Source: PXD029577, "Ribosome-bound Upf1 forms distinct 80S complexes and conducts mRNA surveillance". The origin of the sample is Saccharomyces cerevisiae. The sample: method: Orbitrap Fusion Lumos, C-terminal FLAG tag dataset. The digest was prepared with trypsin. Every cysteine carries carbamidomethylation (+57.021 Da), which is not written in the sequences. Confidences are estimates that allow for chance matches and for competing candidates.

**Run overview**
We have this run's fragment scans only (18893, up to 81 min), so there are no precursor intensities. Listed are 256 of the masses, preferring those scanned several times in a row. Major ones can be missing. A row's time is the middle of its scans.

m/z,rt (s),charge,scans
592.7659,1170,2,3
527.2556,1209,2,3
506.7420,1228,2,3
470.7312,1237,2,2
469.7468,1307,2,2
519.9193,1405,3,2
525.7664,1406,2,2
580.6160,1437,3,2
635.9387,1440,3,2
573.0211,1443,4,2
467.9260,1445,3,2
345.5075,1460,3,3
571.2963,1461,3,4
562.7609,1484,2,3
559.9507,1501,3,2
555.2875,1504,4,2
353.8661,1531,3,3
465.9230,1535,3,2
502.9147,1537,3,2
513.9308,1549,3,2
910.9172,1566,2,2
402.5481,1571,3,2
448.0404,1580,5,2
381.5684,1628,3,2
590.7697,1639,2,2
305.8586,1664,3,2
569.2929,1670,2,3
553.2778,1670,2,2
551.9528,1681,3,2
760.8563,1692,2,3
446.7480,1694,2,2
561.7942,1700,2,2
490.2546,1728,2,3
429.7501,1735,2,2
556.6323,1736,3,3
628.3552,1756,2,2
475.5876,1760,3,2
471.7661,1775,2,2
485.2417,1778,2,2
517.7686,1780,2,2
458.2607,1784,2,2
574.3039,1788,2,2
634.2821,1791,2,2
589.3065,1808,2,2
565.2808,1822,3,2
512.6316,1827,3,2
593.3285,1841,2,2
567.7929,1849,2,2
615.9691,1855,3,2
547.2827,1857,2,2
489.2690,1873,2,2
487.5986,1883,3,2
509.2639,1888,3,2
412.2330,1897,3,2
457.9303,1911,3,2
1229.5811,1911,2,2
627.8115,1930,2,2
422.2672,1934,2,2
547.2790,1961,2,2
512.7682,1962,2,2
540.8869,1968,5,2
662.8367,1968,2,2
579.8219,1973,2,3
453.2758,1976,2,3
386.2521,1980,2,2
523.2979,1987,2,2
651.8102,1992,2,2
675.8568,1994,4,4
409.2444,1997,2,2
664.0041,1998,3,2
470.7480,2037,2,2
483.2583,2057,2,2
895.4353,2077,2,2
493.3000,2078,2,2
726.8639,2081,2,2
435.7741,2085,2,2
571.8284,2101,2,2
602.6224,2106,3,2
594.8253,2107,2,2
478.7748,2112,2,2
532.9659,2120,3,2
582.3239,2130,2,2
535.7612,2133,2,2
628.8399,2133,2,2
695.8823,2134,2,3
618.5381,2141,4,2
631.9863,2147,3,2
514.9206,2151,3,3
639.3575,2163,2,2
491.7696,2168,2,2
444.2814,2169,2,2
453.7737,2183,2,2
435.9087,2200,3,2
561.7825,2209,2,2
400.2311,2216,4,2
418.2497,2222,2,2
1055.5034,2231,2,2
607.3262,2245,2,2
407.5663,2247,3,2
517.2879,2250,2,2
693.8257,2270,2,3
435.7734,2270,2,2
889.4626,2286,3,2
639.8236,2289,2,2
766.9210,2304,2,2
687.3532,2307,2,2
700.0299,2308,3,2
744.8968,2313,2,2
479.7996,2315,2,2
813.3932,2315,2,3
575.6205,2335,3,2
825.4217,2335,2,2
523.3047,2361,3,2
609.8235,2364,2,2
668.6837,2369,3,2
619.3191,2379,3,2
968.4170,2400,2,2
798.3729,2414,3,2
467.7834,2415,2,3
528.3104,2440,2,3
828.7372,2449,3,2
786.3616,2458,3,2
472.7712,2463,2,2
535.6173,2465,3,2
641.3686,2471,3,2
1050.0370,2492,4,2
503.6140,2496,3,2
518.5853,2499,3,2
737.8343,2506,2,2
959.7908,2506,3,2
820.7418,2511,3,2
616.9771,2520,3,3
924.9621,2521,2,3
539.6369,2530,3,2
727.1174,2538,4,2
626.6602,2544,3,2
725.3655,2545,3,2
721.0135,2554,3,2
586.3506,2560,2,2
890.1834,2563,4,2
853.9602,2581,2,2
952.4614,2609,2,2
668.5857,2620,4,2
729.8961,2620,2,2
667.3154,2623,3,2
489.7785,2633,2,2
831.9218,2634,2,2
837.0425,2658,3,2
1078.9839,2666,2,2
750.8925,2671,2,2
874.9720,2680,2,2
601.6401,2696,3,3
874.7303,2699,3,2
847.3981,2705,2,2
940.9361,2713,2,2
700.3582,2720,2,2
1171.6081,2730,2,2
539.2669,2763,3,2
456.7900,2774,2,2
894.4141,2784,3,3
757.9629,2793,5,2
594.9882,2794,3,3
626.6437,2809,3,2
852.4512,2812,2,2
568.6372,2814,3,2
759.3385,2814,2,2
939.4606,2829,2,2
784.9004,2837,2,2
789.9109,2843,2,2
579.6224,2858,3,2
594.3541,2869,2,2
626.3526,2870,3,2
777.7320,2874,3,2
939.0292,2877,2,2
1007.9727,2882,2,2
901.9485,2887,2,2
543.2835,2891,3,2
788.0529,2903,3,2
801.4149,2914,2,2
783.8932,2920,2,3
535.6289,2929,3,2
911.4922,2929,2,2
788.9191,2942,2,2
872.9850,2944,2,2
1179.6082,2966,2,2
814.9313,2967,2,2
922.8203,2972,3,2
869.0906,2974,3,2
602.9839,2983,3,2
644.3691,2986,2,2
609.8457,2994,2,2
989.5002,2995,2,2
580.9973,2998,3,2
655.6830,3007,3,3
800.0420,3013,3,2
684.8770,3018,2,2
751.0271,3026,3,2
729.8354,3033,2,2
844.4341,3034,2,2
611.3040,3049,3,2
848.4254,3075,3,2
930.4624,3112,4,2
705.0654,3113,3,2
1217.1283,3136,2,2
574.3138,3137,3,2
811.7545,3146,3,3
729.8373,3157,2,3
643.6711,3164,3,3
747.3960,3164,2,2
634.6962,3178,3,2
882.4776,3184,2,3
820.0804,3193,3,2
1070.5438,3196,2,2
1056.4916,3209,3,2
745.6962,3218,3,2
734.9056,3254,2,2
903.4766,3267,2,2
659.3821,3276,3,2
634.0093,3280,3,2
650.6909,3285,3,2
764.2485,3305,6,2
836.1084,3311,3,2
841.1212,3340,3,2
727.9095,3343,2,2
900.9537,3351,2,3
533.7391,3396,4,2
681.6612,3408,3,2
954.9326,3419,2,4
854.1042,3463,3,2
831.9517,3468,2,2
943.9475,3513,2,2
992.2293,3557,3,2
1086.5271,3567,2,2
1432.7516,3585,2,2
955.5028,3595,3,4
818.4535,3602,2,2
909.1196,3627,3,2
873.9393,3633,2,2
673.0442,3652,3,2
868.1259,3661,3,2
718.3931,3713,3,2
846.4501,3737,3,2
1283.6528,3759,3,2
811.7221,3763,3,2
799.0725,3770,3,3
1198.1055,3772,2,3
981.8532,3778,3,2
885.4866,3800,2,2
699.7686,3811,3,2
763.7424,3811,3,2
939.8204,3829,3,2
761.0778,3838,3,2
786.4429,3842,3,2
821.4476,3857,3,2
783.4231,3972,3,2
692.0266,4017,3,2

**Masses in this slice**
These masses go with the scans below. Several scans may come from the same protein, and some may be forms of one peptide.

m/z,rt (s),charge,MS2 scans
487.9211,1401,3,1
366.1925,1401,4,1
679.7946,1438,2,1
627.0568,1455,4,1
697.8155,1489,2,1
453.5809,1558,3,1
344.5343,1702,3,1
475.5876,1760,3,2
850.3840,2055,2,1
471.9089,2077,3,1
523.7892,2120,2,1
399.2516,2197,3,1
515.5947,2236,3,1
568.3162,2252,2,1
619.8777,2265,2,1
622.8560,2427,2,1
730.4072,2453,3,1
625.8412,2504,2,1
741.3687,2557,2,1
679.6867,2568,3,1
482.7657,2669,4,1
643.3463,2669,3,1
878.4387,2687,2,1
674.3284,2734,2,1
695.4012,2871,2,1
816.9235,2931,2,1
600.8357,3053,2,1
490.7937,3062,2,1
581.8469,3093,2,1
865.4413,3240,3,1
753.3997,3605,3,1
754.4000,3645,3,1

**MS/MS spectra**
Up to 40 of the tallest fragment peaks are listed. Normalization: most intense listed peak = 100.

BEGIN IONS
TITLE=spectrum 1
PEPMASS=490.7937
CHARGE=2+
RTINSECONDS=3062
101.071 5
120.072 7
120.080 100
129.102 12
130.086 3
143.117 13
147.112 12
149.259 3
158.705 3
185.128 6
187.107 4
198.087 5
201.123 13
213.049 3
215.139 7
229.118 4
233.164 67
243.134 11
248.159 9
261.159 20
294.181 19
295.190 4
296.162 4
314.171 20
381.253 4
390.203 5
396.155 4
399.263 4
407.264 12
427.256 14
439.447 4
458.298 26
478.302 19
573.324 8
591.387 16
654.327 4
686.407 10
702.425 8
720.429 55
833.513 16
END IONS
ID: FLEIALFK - 99%
Source protein: DNA-directed RNA polymerase III subunit RPC1 (RPO31, P04051)
What each peak is: immonium F at 120.08; y1-H2O at 129.10; y1-NH3 at 130.09; y1 at 147.11; int IA at 185.13; int LE-CO at 215.14; a2 at 233.16; int LE at 243.13; b2 at 261.16; y2 at 294.18; int EIA-H2O at 296.16; int EIA at 314.17; b3 at 390.20; y3 at 407.26; int LEIA at 427.26; y4 at 478.30; y5 at 591.39; y6 at 720.43; y7 at 833.51

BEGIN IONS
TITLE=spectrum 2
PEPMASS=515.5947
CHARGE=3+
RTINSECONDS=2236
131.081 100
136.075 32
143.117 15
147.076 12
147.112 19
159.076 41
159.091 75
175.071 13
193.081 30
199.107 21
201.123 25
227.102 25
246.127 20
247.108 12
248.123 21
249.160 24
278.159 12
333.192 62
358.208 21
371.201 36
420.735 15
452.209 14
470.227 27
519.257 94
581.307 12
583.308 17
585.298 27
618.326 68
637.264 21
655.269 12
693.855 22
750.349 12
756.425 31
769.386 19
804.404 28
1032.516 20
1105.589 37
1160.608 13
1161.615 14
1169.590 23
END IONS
ID: SAPEKDIWVGEWK - 99%
Source protein: DNA-directed RNA polymerase III subunit RPC1 (RPO31, P04051)
What each peak is: a2 at 131.08; y1 at 147.11; b2 at 159.08; immonium W at 159.09; int PE-CO at 199.11; int PE at 227.10; y2 at 333.19; int PEKD at 470.23; y4 at 519.26; int PEKDI at 583.31; y5 at 618.33; y11²⁺ at 693.86; int PEKDIW at 769.39; y6 at 804.40; y8 at 1032.52; y9 at 1160.61; y9+i at 1161.62

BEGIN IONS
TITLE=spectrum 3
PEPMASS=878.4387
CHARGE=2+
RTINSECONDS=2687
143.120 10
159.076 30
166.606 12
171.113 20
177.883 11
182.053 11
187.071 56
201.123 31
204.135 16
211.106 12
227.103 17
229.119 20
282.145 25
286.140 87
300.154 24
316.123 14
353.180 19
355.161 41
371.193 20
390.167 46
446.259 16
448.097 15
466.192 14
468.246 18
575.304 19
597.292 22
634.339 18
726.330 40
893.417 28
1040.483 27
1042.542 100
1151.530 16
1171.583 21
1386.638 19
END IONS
ID: DAVADLEPQELEELGK - 90%
Source protein: Uncharacterized protein YGR122W (YGR122W, P53272)
What each peak is: a2 at 159.08; b2 at 187.07; y2 at 204.14; b3 at 286.14; int ADL at 300.15; int QEL-H2O at 353.18; int EPQ at 355.16; int QEL at 371.19; y4 at 446.26; int LEPQ at 468.25; y5 at 575.30; int PQELE at 597.29; int PQELEE at 726.33; y9 at 1042.54; y10 at 1171.58

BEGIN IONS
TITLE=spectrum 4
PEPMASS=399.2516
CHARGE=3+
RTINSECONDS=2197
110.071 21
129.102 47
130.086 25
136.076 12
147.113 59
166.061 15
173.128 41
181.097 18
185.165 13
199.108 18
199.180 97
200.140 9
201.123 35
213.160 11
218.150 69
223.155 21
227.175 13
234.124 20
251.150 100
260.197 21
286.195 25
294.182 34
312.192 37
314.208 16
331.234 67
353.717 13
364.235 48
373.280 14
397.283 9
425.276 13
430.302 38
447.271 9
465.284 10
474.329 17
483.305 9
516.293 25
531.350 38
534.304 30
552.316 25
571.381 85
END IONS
ID: LHITSLTVLAK - 99%
Source protein: 60S ribosome subunit biogenesis protein NIP7 (NIP7, Q08962)
What each peak is: immonium H at 110.07; y1-H2O at 129.10; y1-NH3 at 130.09; y1 at 147.11; int VL-CO at 185.17; y2-H2O at 200.14; y2-NH3 at 201.12; int VL at 213.16; y2 at 218.15; a2 at 223.16; b2 at 251.15; y3-NH3 at 314.21; y3 at 331.23; b3 at 364.24; y4 at 430.30; b4-H2O at 447.27; b4 at 465.28; y5 at 531.35; b5-H2O at 534.30; b5 at 552.32

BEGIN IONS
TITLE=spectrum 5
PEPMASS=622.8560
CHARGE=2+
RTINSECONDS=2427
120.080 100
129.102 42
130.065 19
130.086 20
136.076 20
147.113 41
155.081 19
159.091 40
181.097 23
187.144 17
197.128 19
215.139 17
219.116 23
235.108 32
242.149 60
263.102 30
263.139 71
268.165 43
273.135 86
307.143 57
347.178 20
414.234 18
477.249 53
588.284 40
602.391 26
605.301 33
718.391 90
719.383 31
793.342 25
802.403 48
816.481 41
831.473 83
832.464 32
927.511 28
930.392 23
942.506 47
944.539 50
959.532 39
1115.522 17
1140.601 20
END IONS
ID: ATIQILQGICK - 99%
Source protein: DNA-directed RNA polymerase III subunit RPC1 (RPO31, P04051)
What each peak is: y1-H2O at 129.10; y1-NH3 at 130.09; y1 at 147.11; b2-H2O at 155.08; b3-H2O at 268.17; y2 at 307.14; b4 at 414.23; y4 at 477.25; y5-NH3 at 588.28; y5 at 605.30; y6 at 718.39; y7 at 831.47; y8-NH3 at 942.51; y8 at 959.53

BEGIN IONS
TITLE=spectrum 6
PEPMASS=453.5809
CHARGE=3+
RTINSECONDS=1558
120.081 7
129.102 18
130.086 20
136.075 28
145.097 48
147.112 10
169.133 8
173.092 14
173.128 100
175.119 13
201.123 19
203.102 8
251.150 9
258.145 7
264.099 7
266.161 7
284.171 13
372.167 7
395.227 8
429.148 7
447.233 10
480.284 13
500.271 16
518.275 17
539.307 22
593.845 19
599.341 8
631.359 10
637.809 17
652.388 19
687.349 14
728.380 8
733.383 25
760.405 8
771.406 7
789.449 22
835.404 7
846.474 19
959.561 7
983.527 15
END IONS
ID: KEELVEIAYHK - 99%
Source protein: DNA-directed RNA polymerase III subunit RPC1 (RPO31, P04051)
What each peak is: y1-H2O at 129.10; y1-NH3 at 130.09; immonium Y at 136.08; y1 at 147.11; b2 at 258.15; y2-H2O at 266.16; y2 at 284.17; int AYH at 372.17; y3 at 447.23; b4 at 500.27; y4 at 518.28; b5 at 599.34; y5 at 631.36; b6 at 728.38; y6 at 760.41

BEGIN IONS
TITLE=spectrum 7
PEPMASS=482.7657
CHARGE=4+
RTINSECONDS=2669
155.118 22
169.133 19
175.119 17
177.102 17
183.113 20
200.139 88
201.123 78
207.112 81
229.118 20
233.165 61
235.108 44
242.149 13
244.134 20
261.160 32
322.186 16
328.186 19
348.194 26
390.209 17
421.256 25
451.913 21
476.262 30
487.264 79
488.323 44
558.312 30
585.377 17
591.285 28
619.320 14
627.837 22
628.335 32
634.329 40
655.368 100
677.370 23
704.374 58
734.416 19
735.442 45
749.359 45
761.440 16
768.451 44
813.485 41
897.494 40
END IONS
ID: NISFLVDNKELPHVFR - 99%
Source protein: 60S ribosome subunit biogenesis protein NIP7 (NIP7, Q08962)
What each peak is: y1 at 175.12; a2 at 200.14; y2 at 322.19; y5²⁺ at 328.19; int ISF at 348.19; y3 at 421.26; y11³⁺ at 451.91; y4 at 558.31; y10-NH3²⁺ at 619.32; y10²⁺ at 627.84; b11-H2O²⁺ at 628.34; y5 at 655.37; y11²⁺ at 677.37; y6 at 768.45; y7 at 897.49

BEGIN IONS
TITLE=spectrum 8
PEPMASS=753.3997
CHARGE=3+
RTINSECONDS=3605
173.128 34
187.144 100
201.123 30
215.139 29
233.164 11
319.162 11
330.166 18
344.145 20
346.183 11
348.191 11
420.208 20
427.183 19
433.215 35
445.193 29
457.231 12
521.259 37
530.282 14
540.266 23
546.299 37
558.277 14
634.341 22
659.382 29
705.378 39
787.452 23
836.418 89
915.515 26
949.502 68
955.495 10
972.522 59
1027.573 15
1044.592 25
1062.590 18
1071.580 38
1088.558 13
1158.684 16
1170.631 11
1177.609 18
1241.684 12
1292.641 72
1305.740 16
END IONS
ID: GSTLNVSQMVAVVGQQIISGNR - 90%
Source protein: DNA-directed RNA polymerase III subunit RPC1 (RPO31, P04051)
What each peak is: y3 at 346.18; y4 at 433.22; y5 at 546.30; y6 at 659.38; y7 at 787.45; y8 at 915.52; y9-NH3 at 955.50; y9 at 972.52; y10 at 1071.58; b11 at 1088.56; y12 at 1241.68

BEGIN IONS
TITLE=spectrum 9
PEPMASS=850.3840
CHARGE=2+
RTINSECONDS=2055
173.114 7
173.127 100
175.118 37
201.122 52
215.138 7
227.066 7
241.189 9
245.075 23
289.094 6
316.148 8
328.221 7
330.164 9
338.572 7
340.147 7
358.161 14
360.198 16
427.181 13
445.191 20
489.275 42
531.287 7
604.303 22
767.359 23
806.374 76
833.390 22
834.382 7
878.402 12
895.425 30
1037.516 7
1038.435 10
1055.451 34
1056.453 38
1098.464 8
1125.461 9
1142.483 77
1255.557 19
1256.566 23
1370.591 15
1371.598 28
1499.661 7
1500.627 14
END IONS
ID: SLEDLSCQYDNTVR - 99%
Source protein: DNA-directed RNA polymerase III subunit RPC1 (RPO31, P04051)
What each peak is: a2 at 173.13; y1 at 175.12; b2 at 201.12; int ED-H2O at 227.07; int ED at 245.08; int CQ at 289.09; int DLS at 316.15; b3 at 330.16; int LED-H2O at 340.15; int LED at 358.16; b4-H2O at 427.18; b4 at 445.19; y4 at 489.28; y5 at 604.30; y6 at 767.36; y7-NH3 at 878.40; y7 at 895.43; y8 at 1055.45; y8+i at 1056.45; y9-NH3 at 1125.46; y9 at 1142.48; y10 at 1255.56; y10+i at 1256.57; y11 at 1370.59

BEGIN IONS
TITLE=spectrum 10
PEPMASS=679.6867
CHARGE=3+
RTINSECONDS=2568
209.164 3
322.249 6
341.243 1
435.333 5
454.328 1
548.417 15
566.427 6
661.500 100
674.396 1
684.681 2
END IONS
ID: TVISPDPNLSIDEVAVPDR - 60%; alternatively other - 40%
Source protein: DNA-directed RNA polymerase III subunit RPC1 (RPO31, P04051), if the peptide is right
What each peak is: none

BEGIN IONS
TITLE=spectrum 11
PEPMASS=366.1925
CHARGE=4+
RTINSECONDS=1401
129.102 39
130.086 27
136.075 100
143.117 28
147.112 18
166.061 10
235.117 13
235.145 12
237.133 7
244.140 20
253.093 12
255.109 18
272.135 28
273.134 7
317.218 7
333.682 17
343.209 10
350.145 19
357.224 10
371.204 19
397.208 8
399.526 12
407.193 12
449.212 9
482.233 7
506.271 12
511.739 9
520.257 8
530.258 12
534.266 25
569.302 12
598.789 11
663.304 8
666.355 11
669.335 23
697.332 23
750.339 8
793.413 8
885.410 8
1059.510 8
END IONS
ID: DRVYYVPDHVAK - 99%
Source protein: 60S ribosome subunit biogenesis protein NIP7 (NIP7, Q08962)
What each peak is: y1-H2O at 129.10; y1-NH3 at 130.09; immonium Y at 136.08; y1 at 147.11; int HV at 237.13; a2 at 244.14; int DH at 253.09; b2-NH3 at 255.11; b2 at 272.14; y3 at 317.22; y6²⁺ at 333.68; a3 at 343.21; int PDH at 350.15; b3 at 371.20; int VPDH at 449.21; a4 at 506.27; b4 at 534.27; y5 at 569.30; y6 at 666.36; a5 at 669.34; b5 at 697.33

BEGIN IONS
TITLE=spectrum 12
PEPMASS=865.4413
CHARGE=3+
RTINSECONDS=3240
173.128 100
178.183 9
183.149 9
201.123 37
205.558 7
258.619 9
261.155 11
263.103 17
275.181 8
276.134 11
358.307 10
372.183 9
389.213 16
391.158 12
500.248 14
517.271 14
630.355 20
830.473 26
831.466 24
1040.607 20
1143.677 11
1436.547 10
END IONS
ID: SLFDFQDEDLKDTPISILQQNK - 90%
Source protein: Conserved oligomeric Golgi complex subunit 6 (COG6, P53959)
What each peak is: a2 at 173.13; b2 at 201.12; y2 at 261.16; int FD at 263.10; int FQ at 276.13; y3-NH3 at 372.18; y3 at 389.21; int DFQ at 391.16; y4-NH3 at 500.25; y4 at 517.27; y5 at 630.36; y7 at 830.47; y9 at 1040.61

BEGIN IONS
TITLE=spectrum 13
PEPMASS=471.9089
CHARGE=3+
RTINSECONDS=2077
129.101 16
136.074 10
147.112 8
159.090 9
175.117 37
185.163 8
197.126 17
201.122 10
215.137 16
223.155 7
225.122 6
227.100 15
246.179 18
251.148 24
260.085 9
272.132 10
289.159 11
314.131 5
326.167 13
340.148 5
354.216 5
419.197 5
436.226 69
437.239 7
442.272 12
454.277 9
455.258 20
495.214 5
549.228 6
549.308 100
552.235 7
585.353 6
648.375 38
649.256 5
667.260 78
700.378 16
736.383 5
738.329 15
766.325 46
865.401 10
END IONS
ID: HLEDGDVVLFNR - 99%
Source protein: DNA-directed RNA polymerase III subunit RPC1 (RPO31, P04051)
What each peak is: y1 at 175.12; a2 at 223.16; b2 at 251.15; y2-NH3 at 272.13; y2 at 289.16; y3-NH3 at 419.20; y3 at 436.23; b4 at 495.21; y4 at 549.31; b5 at 552.24; y5 at 648.38; b6-H2O at 649.26; b6 at 667.26; a7 at 738.33; b7 at 766.33; b8 at 865.40

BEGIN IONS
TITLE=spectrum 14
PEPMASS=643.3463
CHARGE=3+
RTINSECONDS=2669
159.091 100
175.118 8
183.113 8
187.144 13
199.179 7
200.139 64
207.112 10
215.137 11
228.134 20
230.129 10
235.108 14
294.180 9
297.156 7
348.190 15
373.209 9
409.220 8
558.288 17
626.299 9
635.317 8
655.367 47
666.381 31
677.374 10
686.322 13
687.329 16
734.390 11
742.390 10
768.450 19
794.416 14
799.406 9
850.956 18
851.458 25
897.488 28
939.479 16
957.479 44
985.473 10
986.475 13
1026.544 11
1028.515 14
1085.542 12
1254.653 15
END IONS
The same neutral mass as scan 7, at another charge and at about the same time. The peaks in common include that scan's y1, y5, y6, y7 and y11²⁺.
ID: NISFLVDNKELPHVFR - 90%
Source protein: 60S ribosome subunit biogenesis protein NIP7 (NIP7, Q08962)
What each peak is: y1 at 175.12; a2 at 200.14; b2 at 228.13; b3-H2O at 297.16; int ISF at 348.19; b5-NH3 at 558.29; y5 at 655.37; y11²⁺ at 677.37; y6 at 768.45; y14²⁺ at 850.96; y14²⁺+i at 851.46; y7 at 897.49; y10 at 1254.65

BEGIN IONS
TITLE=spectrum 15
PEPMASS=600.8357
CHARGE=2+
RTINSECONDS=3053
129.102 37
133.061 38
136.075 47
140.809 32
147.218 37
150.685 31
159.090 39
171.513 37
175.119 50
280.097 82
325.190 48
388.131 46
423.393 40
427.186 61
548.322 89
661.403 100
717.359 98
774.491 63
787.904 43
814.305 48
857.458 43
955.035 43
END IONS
ID: [Gln->pyro-Glu]-QDSILIIYPR - 90%
Source protein: Actin-like protein ARP9 (ARP9, Q05123)
What each peak is: immonium Y at 136.08; y1 at 175.12; b4 at 427.19; y4 at 548.32; y5 at 661.40; y6 at 774.49

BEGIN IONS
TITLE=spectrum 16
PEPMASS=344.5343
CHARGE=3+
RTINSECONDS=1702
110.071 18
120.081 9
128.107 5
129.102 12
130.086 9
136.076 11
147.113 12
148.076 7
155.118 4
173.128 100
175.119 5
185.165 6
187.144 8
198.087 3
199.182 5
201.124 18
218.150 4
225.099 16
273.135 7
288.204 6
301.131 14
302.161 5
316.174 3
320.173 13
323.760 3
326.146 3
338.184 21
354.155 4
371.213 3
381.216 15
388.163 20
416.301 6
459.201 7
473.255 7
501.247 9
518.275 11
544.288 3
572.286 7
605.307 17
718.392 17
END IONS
ID: LSILSHYAK - 99%
Source protein: DNA-directed RNA polymerase III subunit RPC1 (RPO31, P04051)
What each peak is: immonium H at 110.07; y1-H2O at 129.10; y1-NH3 at 130.09; immonium Y at 136.08; y1 at 147.11; a2 at 173.13; b2 at 201.12; y2 at 218.15; int SH at 225.10; int HY-CO at 273.14; int HY at 301.13; int LSH-H2O at 320.17; int LSH at 338.18; y3 at 381.22; int SHY at 388.16; int SHYA at 459.20; y4-NH3 at 501.25; y4 at 518.28; y5 at 605.31; y6 at 718.39

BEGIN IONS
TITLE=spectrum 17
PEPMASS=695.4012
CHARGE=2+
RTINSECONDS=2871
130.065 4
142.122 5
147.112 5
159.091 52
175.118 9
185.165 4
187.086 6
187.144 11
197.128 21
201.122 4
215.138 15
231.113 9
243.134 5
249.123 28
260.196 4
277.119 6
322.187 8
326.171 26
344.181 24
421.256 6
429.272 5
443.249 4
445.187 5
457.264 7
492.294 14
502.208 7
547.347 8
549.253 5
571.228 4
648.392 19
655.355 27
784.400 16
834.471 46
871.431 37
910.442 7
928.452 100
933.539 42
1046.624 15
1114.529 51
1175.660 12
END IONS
ID: LTEIVWTSSLIK - 99%
Source protein: DNA-directed RNA polymerase III subunit RPC1 (RPO31, P04051)
What each peak is: y1 at 147.11; immonium W at 159.09; a2 at 187.14; b2-H2O at 197.13; int SL at 201.12; b2 at 215.14; int EI at 243.13; y2 at 260.20; b3-H2O at 326.17; b3 at 344.18; a4 at 429.27; int TEIV at 443.25; b4 at 457.26; y5 at 547.35; y6 at 648.39; y7 at 834.47; y8 at 933.54; y9 at 1046.62; y10 at 1175.66
Apparently also in the isolation window: EFWGSEYAVFR [z=2] - y1 at 175.12; b2 at 277.12; y2 at 322.19; y3 at 421.26; y4 at 492.29; y5 at 655.36; y6 at 784.40; y7 at 871.43; y8 at 928.45; y9 at 1114.53

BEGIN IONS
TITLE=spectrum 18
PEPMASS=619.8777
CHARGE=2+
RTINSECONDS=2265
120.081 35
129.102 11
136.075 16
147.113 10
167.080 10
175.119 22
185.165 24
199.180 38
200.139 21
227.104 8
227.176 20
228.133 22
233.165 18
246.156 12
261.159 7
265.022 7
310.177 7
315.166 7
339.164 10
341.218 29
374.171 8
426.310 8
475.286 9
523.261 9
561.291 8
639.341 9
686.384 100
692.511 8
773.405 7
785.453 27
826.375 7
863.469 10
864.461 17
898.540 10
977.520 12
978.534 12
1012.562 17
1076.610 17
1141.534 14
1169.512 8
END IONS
ID: LLNIVPNSQLK - 99%
Source protein: Uncharacterized protein YGR122W (YGR122W, P53272)
What each peak is: y1-H2O at 129.10; y1 at 147.11; a2 at 199.18; b2 at 227.18; b3 at 341.22; y4 at 475.29; y6 at 686.38; y7 at 785.45; y8 at 898.54

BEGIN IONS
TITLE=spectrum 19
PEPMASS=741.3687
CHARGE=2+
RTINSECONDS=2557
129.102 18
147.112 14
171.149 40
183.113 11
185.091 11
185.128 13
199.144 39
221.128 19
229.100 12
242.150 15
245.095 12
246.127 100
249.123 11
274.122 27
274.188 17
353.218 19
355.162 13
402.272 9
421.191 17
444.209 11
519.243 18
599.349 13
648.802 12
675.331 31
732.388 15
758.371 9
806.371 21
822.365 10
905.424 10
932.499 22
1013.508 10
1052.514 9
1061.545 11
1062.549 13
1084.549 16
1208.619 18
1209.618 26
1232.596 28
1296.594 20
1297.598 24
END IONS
ID: CLFESLSNEAALK - 99%
Source protein: DNA-directed RNA polymerase III subunit RPC1 (RPO31, P04051)
What each peak is: y1-H2O at 129.10; y1 at 147.11; a2 at 246.13; b2 at 274.12; y4 at 402.27; b3 at 421.19; int LSNE at 444.21; y7 at 732.39; y9 at 932.50; y10 at 1061.55; y10+i at 1062.55; y11 at 1208.62; y11+i at 1209.62

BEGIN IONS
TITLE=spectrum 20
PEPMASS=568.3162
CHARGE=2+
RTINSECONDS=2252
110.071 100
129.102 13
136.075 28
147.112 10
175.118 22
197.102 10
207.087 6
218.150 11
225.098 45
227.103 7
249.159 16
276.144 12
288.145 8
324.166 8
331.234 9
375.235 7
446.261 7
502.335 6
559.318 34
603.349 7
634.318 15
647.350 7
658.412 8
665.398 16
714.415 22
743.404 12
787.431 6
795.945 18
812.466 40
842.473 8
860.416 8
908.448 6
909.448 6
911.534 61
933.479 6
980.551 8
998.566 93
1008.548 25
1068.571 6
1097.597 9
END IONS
ID: HSVFYTILR - 99%
Source protein: DNA-directed RNA polymerase III subunit RPC1 (RPO31, P04051)
What each peak is: immonium H at 110.07; immonium Y at 136.08; y1 at 175.12; a2 at 197.10; b2-H2O at 207.09; b2 at 225.10; b3 at 324.17; y4 at 502.34; y5 at 665.40; y6 at 812.47; y7 at 911.53; y8-H2O at 980.55; y8 at 998.57

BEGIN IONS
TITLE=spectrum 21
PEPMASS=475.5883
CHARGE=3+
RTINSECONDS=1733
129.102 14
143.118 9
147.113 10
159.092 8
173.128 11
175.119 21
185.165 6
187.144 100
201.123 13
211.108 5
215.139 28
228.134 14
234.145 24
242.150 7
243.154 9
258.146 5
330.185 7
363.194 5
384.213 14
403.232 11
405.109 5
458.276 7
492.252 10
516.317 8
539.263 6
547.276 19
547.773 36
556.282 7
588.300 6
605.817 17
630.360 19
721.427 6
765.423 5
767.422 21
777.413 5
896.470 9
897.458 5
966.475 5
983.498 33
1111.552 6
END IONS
ID: TLVQSEHNILDR - 99%
Source protein: Ribosomal lysine N-methyltransferase 3 (RKM3, P38222)
What each peak is: y1 at 175.12; a2 at 187.14; b2 at 215.14; int VQ at 228.13; y6²⁺ at 384.21; y3 at 403.23; y8²⁺ at 492.25; y4 at 516.32; y9-H2O²⁺ at 547.28; y9-NH3²⁺ at 547.77; y9²⁺ at 556.28; y10²⁺ at 605.82; y5 at 630.36; y6 at 767.42; y7 at 896.47; y8-NH3 at 966.48; y8 at 983.50; y9 at 1111.55

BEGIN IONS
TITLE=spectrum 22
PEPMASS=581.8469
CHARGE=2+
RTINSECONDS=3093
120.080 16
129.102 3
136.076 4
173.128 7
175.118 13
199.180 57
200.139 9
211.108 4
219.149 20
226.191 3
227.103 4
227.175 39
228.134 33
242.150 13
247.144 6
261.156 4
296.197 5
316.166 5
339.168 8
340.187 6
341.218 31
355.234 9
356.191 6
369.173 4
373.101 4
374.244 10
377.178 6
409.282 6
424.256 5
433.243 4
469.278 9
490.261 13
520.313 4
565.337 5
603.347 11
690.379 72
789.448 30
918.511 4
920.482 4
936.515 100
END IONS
ID: LIFVSILSDR - 99%
Source protein: Actin-like protein ARP9 (ARP9, Q05123)
What each peak is: immonium F at 120.08; y1 at 175.12; a2 at 199.18; int FV-CO at 219.15; b2 at 227.18; int FV at 247.14; b3 at 374.24; y3 at 377.18; y4 at 490.26; y5 at 603.35; y6 at 690.38; y7 at 789.45; y8-H2O at 918.51; y8 at 936.52

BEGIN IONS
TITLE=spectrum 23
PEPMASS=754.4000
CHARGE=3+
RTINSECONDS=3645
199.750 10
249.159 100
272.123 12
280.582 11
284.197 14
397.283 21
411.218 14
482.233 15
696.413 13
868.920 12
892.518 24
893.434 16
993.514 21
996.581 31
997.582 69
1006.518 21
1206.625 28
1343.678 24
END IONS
ID: YIGDVLASVHSIIANEADFVK - 60%; alternatively other - 40%
Source protein: Conserved oligomeric Golgi complex subunit 6 (COG6, P53959), if the peptide is right
What each peak is: a2 at 249.16; int GDV at 272.12; int VLA at 284.20; y8 at 893.43; y9 at 1006.52; y11 at 1206.63; y12 at 1343.68

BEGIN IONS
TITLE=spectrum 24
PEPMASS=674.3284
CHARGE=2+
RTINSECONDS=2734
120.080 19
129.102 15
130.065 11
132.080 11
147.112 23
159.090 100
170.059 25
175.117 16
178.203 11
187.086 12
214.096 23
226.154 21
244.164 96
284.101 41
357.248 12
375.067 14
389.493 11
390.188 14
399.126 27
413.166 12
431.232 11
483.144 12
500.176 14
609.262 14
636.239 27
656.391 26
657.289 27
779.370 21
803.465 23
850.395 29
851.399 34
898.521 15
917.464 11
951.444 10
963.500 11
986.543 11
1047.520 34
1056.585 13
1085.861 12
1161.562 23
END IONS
ID: WNDEFGLEIPK - 90%
Source protein: Ribosomal lysine N-methyltransferase 3 (RKM3, P38222)
What each peak is: immonium F at 120.08; y1-H2O at 129.10; y1 at 147.11; immonium W at 159.09; y2-H2O at 226.15; y2 at 244.16; b2-NH3 at 284.10; y3 at 357.25; b3-NH3 at 399.13; y6 at 656.39; y7 at 803.47; y9 at 1047.52; y10 at 1161.56

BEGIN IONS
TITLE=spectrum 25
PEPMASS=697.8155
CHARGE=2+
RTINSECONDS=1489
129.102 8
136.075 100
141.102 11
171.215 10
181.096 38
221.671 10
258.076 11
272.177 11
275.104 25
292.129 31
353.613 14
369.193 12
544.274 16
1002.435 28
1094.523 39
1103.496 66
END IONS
ID: YQTTNENYSFK - 90%
Source protein: Uncharacterized protein YGR122W (YGR122W, P53272)
What each peak is: y1-H2O at 129.10; immonium Y at 136.08; b2-NH3 at 275.10; b2 at 292.13; y4 at 544.27; y8 at 1002.44; y9 at 1103.50

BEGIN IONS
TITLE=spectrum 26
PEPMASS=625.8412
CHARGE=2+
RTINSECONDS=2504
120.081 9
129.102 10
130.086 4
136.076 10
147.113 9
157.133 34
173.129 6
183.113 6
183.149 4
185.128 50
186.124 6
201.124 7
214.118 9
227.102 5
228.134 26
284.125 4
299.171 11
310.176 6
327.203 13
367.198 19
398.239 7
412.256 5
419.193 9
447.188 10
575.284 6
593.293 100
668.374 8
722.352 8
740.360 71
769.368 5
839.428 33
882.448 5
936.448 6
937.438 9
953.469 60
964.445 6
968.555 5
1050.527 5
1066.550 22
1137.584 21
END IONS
ID: IAINVFPEGYK - 99%
Source protein: DNA-directed RNA polymerase III subunit RPC1 (RPO31, P04051)
What each peak is: immonium F at 120.08; y1-H2O at 129.10; y1-NH3 at 130.09; immonium Y at 136.08; y1 at 147.11; a2 at 157.13; b2 at 185.13; int NV-CO at 186.12; int NV at 214.12; int PE at 227.10; int IN at 228.13; int PEG at 284.13; int AIN at 299.17; y2 at 310.18; int INV at 327.20; y3 at 367.20; int AINV at 398.24; b4 at 412.26; int PEGY at 447.19; y5-H2O at 575.28; y5 at 593.29; y6-H2O at 722.35; y6 at 740.36; y7 at 839.43; y8-NH3 at 936.45; y8 at 953.47; y9 at 1066.55; y10 at 1137.58

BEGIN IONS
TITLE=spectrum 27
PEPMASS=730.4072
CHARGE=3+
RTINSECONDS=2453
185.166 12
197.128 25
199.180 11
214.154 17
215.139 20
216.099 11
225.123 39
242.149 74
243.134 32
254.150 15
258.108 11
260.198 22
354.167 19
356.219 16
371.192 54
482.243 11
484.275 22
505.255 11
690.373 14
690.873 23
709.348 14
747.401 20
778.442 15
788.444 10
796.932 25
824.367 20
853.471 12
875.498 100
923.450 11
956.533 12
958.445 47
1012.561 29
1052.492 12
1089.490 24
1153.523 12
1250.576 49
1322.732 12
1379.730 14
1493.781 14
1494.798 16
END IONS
ID: LQELIVNGPNVHPGANYLLK - 99%
Source protein: DNA-directed RNA polymerase III subunit RPC1 (RPO31, P04051)
What each peak is: a2 at 214.15; int EL-CO at 215.14; b2-NH3 at 225.12; b2 at 242.15; int EL at 243.13; int QE at 258.11; y2 at 260.20; b3-NH3 at 354.17; int ELI at 356.22; b3 at 371.19; b4 at 484.28; y13²⁺ at 690.37; y13²⁺+i at 690.87; y14²⁺ at 747.40; y7 at 778.44; y15²⁺ at 796.93; y16²⁺ at 853.47; y8 at 875.50; y9 at 1012.56; y12 at 1322.73; y13 at 1379.73; y14 at 1493.78

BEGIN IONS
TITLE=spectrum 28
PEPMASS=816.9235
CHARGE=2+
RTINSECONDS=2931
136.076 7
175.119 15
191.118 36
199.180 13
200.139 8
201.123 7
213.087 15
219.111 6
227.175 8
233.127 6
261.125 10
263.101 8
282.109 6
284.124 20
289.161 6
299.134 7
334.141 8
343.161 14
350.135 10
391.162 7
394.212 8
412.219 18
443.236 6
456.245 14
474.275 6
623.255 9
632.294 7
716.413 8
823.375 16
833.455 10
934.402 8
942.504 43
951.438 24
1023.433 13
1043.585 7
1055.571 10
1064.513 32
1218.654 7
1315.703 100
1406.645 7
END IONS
ID: LLNDIIQSLSNSCR - 99%
Source protein: Conserved oligomeric Golgi complex subunit 6 (COG6, P53959)
What each peak is: y1 at 175.12; a2 at 199.18; b2 at 227.18; int LND at 343.16; b4 at 456.25; y5 at 623.26; y7 at 823.38; y8-NH3 at 934.40; y8 at 951.44; y9 at 1064.51

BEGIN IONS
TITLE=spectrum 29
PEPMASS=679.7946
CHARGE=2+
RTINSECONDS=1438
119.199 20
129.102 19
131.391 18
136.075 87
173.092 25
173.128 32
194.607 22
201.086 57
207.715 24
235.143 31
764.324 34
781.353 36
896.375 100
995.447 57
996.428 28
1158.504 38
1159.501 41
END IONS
ID: AEYVDQYDAER - 90%
Source protein: DNA-directed RNA polymerase III subunit RPC1 (RPO31, P04051)
What each peak is: immonium Y at 136.08; a2 at 173.09; b2 at 201.09; y6-NH3 at 764.32; y6 at 781.35; y7 at 896.38; y8 at 995.45; y9 at 1158.50; y9+i at 1159.50

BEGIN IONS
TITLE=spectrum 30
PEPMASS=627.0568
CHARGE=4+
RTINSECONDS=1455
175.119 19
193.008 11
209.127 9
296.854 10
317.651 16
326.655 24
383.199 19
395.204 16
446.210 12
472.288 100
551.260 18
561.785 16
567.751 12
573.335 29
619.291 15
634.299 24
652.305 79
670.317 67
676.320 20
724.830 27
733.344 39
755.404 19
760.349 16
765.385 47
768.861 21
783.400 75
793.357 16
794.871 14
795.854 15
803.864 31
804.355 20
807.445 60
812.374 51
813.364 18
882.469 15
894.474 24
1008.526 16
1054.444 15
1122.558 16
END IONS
ID: HSGISSTLVSANNDNNSPHTPVTR - 99%
Source protein: Nucleoporin POM34 (POM34, Q12445)
What each peak is: y1 at 175.12; b7-H2O²⁺ at 326.66; b8-H2O²⁺ at 383.20; b4 at 395.20; y4 at 472.29; b6-H2O at 551.26; y10²⁺ at 561.79; y5 at 573.34; y11²⁺ at 619.29; b7-H2O at 652.31; b7 at 670.32; y12²⁺ at 676.32; y13-NH3²⁺ at 724.83; y13²⁺ at 733.34; a8 at 755.40; y14-NH3²⁺ at 760.35; b8-H2O at 765.39; y14²⁺ at 768.86; b8 at 783.40; y15-NH3²⁺ at 803.86; y7 at 807.45; y15²⁺ at 812.37; b9 at 882.47; y8 at 894.47; y9 at 1008.53; y10 at 1122.56

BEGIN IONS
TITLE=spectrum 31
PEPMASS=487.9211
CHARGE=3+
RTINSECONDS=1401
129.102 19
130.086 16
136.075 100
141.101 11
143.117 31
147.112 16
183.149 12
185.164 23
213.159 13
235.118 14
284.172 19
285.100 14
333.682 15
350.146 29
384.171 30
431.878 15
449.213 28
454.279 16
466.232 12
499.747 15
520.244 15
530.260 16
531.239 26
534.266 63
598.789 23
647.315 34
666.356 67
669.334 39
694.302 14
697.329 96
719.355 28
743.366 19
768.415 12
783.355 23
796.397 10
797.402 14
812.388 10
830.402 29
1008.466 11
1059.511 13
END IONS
Same neutral mass as scan 11, at another charge and at about the same time. Recurring here: that scan's b4, b5, y1, y6 and y6²⁺.
ID: DRVYYVPDHVAK - 90%
Source protein: 60S ribosome subunit biogenesis protein NIP7 (NIP7, Q08962)
What each peak is: y1-H2O at 129.10; y1-NH3 at 130.09; immonium Y at 136.08; y1 at 147.11; y6²⁺ at 333.68; int PDH at 350.15; int VPDH at 449.21; y4 at 454.28; b4 at 534.27; y6 at 666.36; a5 at 669.33; b5 at 697.33; b6 at 796.40

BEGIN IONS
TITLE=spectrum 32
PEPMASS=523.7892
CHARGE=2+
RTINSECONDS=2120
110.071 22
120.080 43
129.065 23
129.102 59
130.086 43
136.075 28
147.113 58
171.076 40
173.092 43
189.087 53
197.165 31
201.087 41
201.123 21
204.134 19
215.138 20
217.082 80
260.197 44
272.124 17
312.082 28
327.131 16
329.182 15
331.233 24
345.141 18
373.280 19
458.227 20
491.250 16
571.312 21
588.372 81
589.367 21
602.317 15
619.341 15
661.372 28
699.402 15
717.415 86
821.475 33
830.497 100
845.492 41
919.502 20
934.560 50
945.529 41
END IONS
ID: TDLESQLLK - 99%
Source protein: Conserved oligomeric Golgi complex subunit 6 (COG6, P53959)
What each peak is: y1-H2O at 129.10; y1-NH3 at 130.09; y1 at 147.11; a2 at 189.09; b2 at 217.08; y2 at 260.20; int ESQ-H2O at 327.13; int SQL at 329.18; int ESQ at 345.14; y3 at 373.28; int LESQ at 458.23; y5 at 588.37; y6-H2O at 699.40; y6 at 717.42; y7 at 830.50; y8 at 945.53

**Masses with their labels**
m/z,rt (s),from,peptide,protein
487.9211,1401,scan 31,DRVYYVPDHVAK,NIP7
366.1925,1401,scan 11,DRVYYVPDHVAK,NIP7
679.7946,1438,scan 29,AEYVDQYDAER,RPO31
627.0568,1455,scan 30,HSGISSTLVSANNDNNSPHTPVTR,POM34
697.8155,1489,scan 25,YQTTNENYSFK,YGR122W
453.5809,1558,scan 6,KEELVEIAYHK,RPO31
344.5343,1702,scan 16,LSILSHYAK,RPO31
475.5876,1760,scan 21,TLVQSEHNILDR,RKM3
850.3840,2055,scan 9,SLEDLSCQYDNTVR,RPO31
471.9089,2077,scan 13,HLEDGDVVLFNR,RPO31
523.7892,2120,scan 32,TDLESQLLK,COG6
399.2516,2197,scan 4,LHITSLTVLAK,NIP7
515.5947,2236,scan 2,SAPEKDIWVGEWK,RPO31
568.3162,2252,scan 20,HSVFYTILR,RPO31
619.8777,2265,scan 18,LLNIVPNSQLK,YGR122W
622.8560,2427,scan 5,ATIQILQGICK,RPO31
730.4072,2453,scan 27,LQELIVNGPNVHPGANYLLK,RPO31
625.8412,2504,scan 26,IAINVFPEGYK,RPO31
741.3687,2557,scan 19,CLFESLSNEAALK,RPO31
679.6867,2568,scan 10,TVISPDPNLSIDEVAVPDR (uncertain),"RPO31, if the peptide is right"
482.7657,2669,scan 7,NISFLVDNKELPHVFR,NIP7
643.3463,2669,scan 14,NISFLVDNKELPHVFR,NIP7
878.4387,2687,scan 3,DAVADLEPQELEELGK,YGR122W
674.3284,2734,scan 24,WNDEFGLEIPK,RKM3
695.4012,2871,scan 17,LTEIVWTSSLIK,RPO31
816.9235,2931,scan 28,LLNDIIQSLSNSCR,COG6
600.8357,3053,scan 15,[Gln->pyro-Glu]-QDSILIIYPR,ARP9
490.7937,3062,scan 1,FLEIALFK,RPO31
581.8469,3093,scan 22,LIFVSILSDR,ARP9
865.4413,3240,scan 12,SLFDFQDEDLKDTPISILQQNK,COG6
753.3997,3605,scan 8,GSTLNVSQMVAVVGQQIISGNR,RPO31
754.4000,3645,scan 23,YIGDVLASVHSIIANEADFVK (uncertain),"COG6, if the peptide is right"

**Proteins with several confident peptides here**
- Scans 1, 2, 5, 6, 8, 9, 13, 16, 17, 19, 20, 26, 27 and 29: 14 peptides of DNA-directed RNA polymerase III subunit RPC1 (RPO31, P04051). These scans cover residues 98-108, 190-202, 289-300, 416-435, 465-476, 483-491, 675-683, 727-737, 801-822, 892-905, 992-1002, 1070-1077, 1230-1240 and 1446-1458 of its 1460 residues. Scan 10 may belong here too.
- Scans 3, 18 and 25: 3 peptides of Uncharacterized protein YGR122W (YGR122W, P53272). These scans cover residues 182-197, 262-272 and 343-353 of its 402 residues.
- Scans 4, 7, 11, 14 and 31: 3 peptides of 60S ribosome subunit biogenesis protein NIP7 (NIP7, Q08962). These scans cover residues 23-38, 42-53 and 81-91 of its 181 residues.
- Scans 12, 28 and 32: 3 peptides of Conserved oligomeric Golgi complex subunit 6 (COG6, P53959). These scans cover residues 201-209, 457-478 and 488-501 of its 839 residues. Scan 23 may belong here too.
- Scans 15 and 22: 2 peptides of Actin-like protein ARP9 (ARP9, Q05123). These scans cover residues 6-15 and 85-94 of its 467 residues.
- Scans 21 and 24: 2 peptides of Ribosomal lysine N-methyltransferase 3 (RKM3, P38222). These scans cover residues 163-173 and 535-546 of its 552 residues.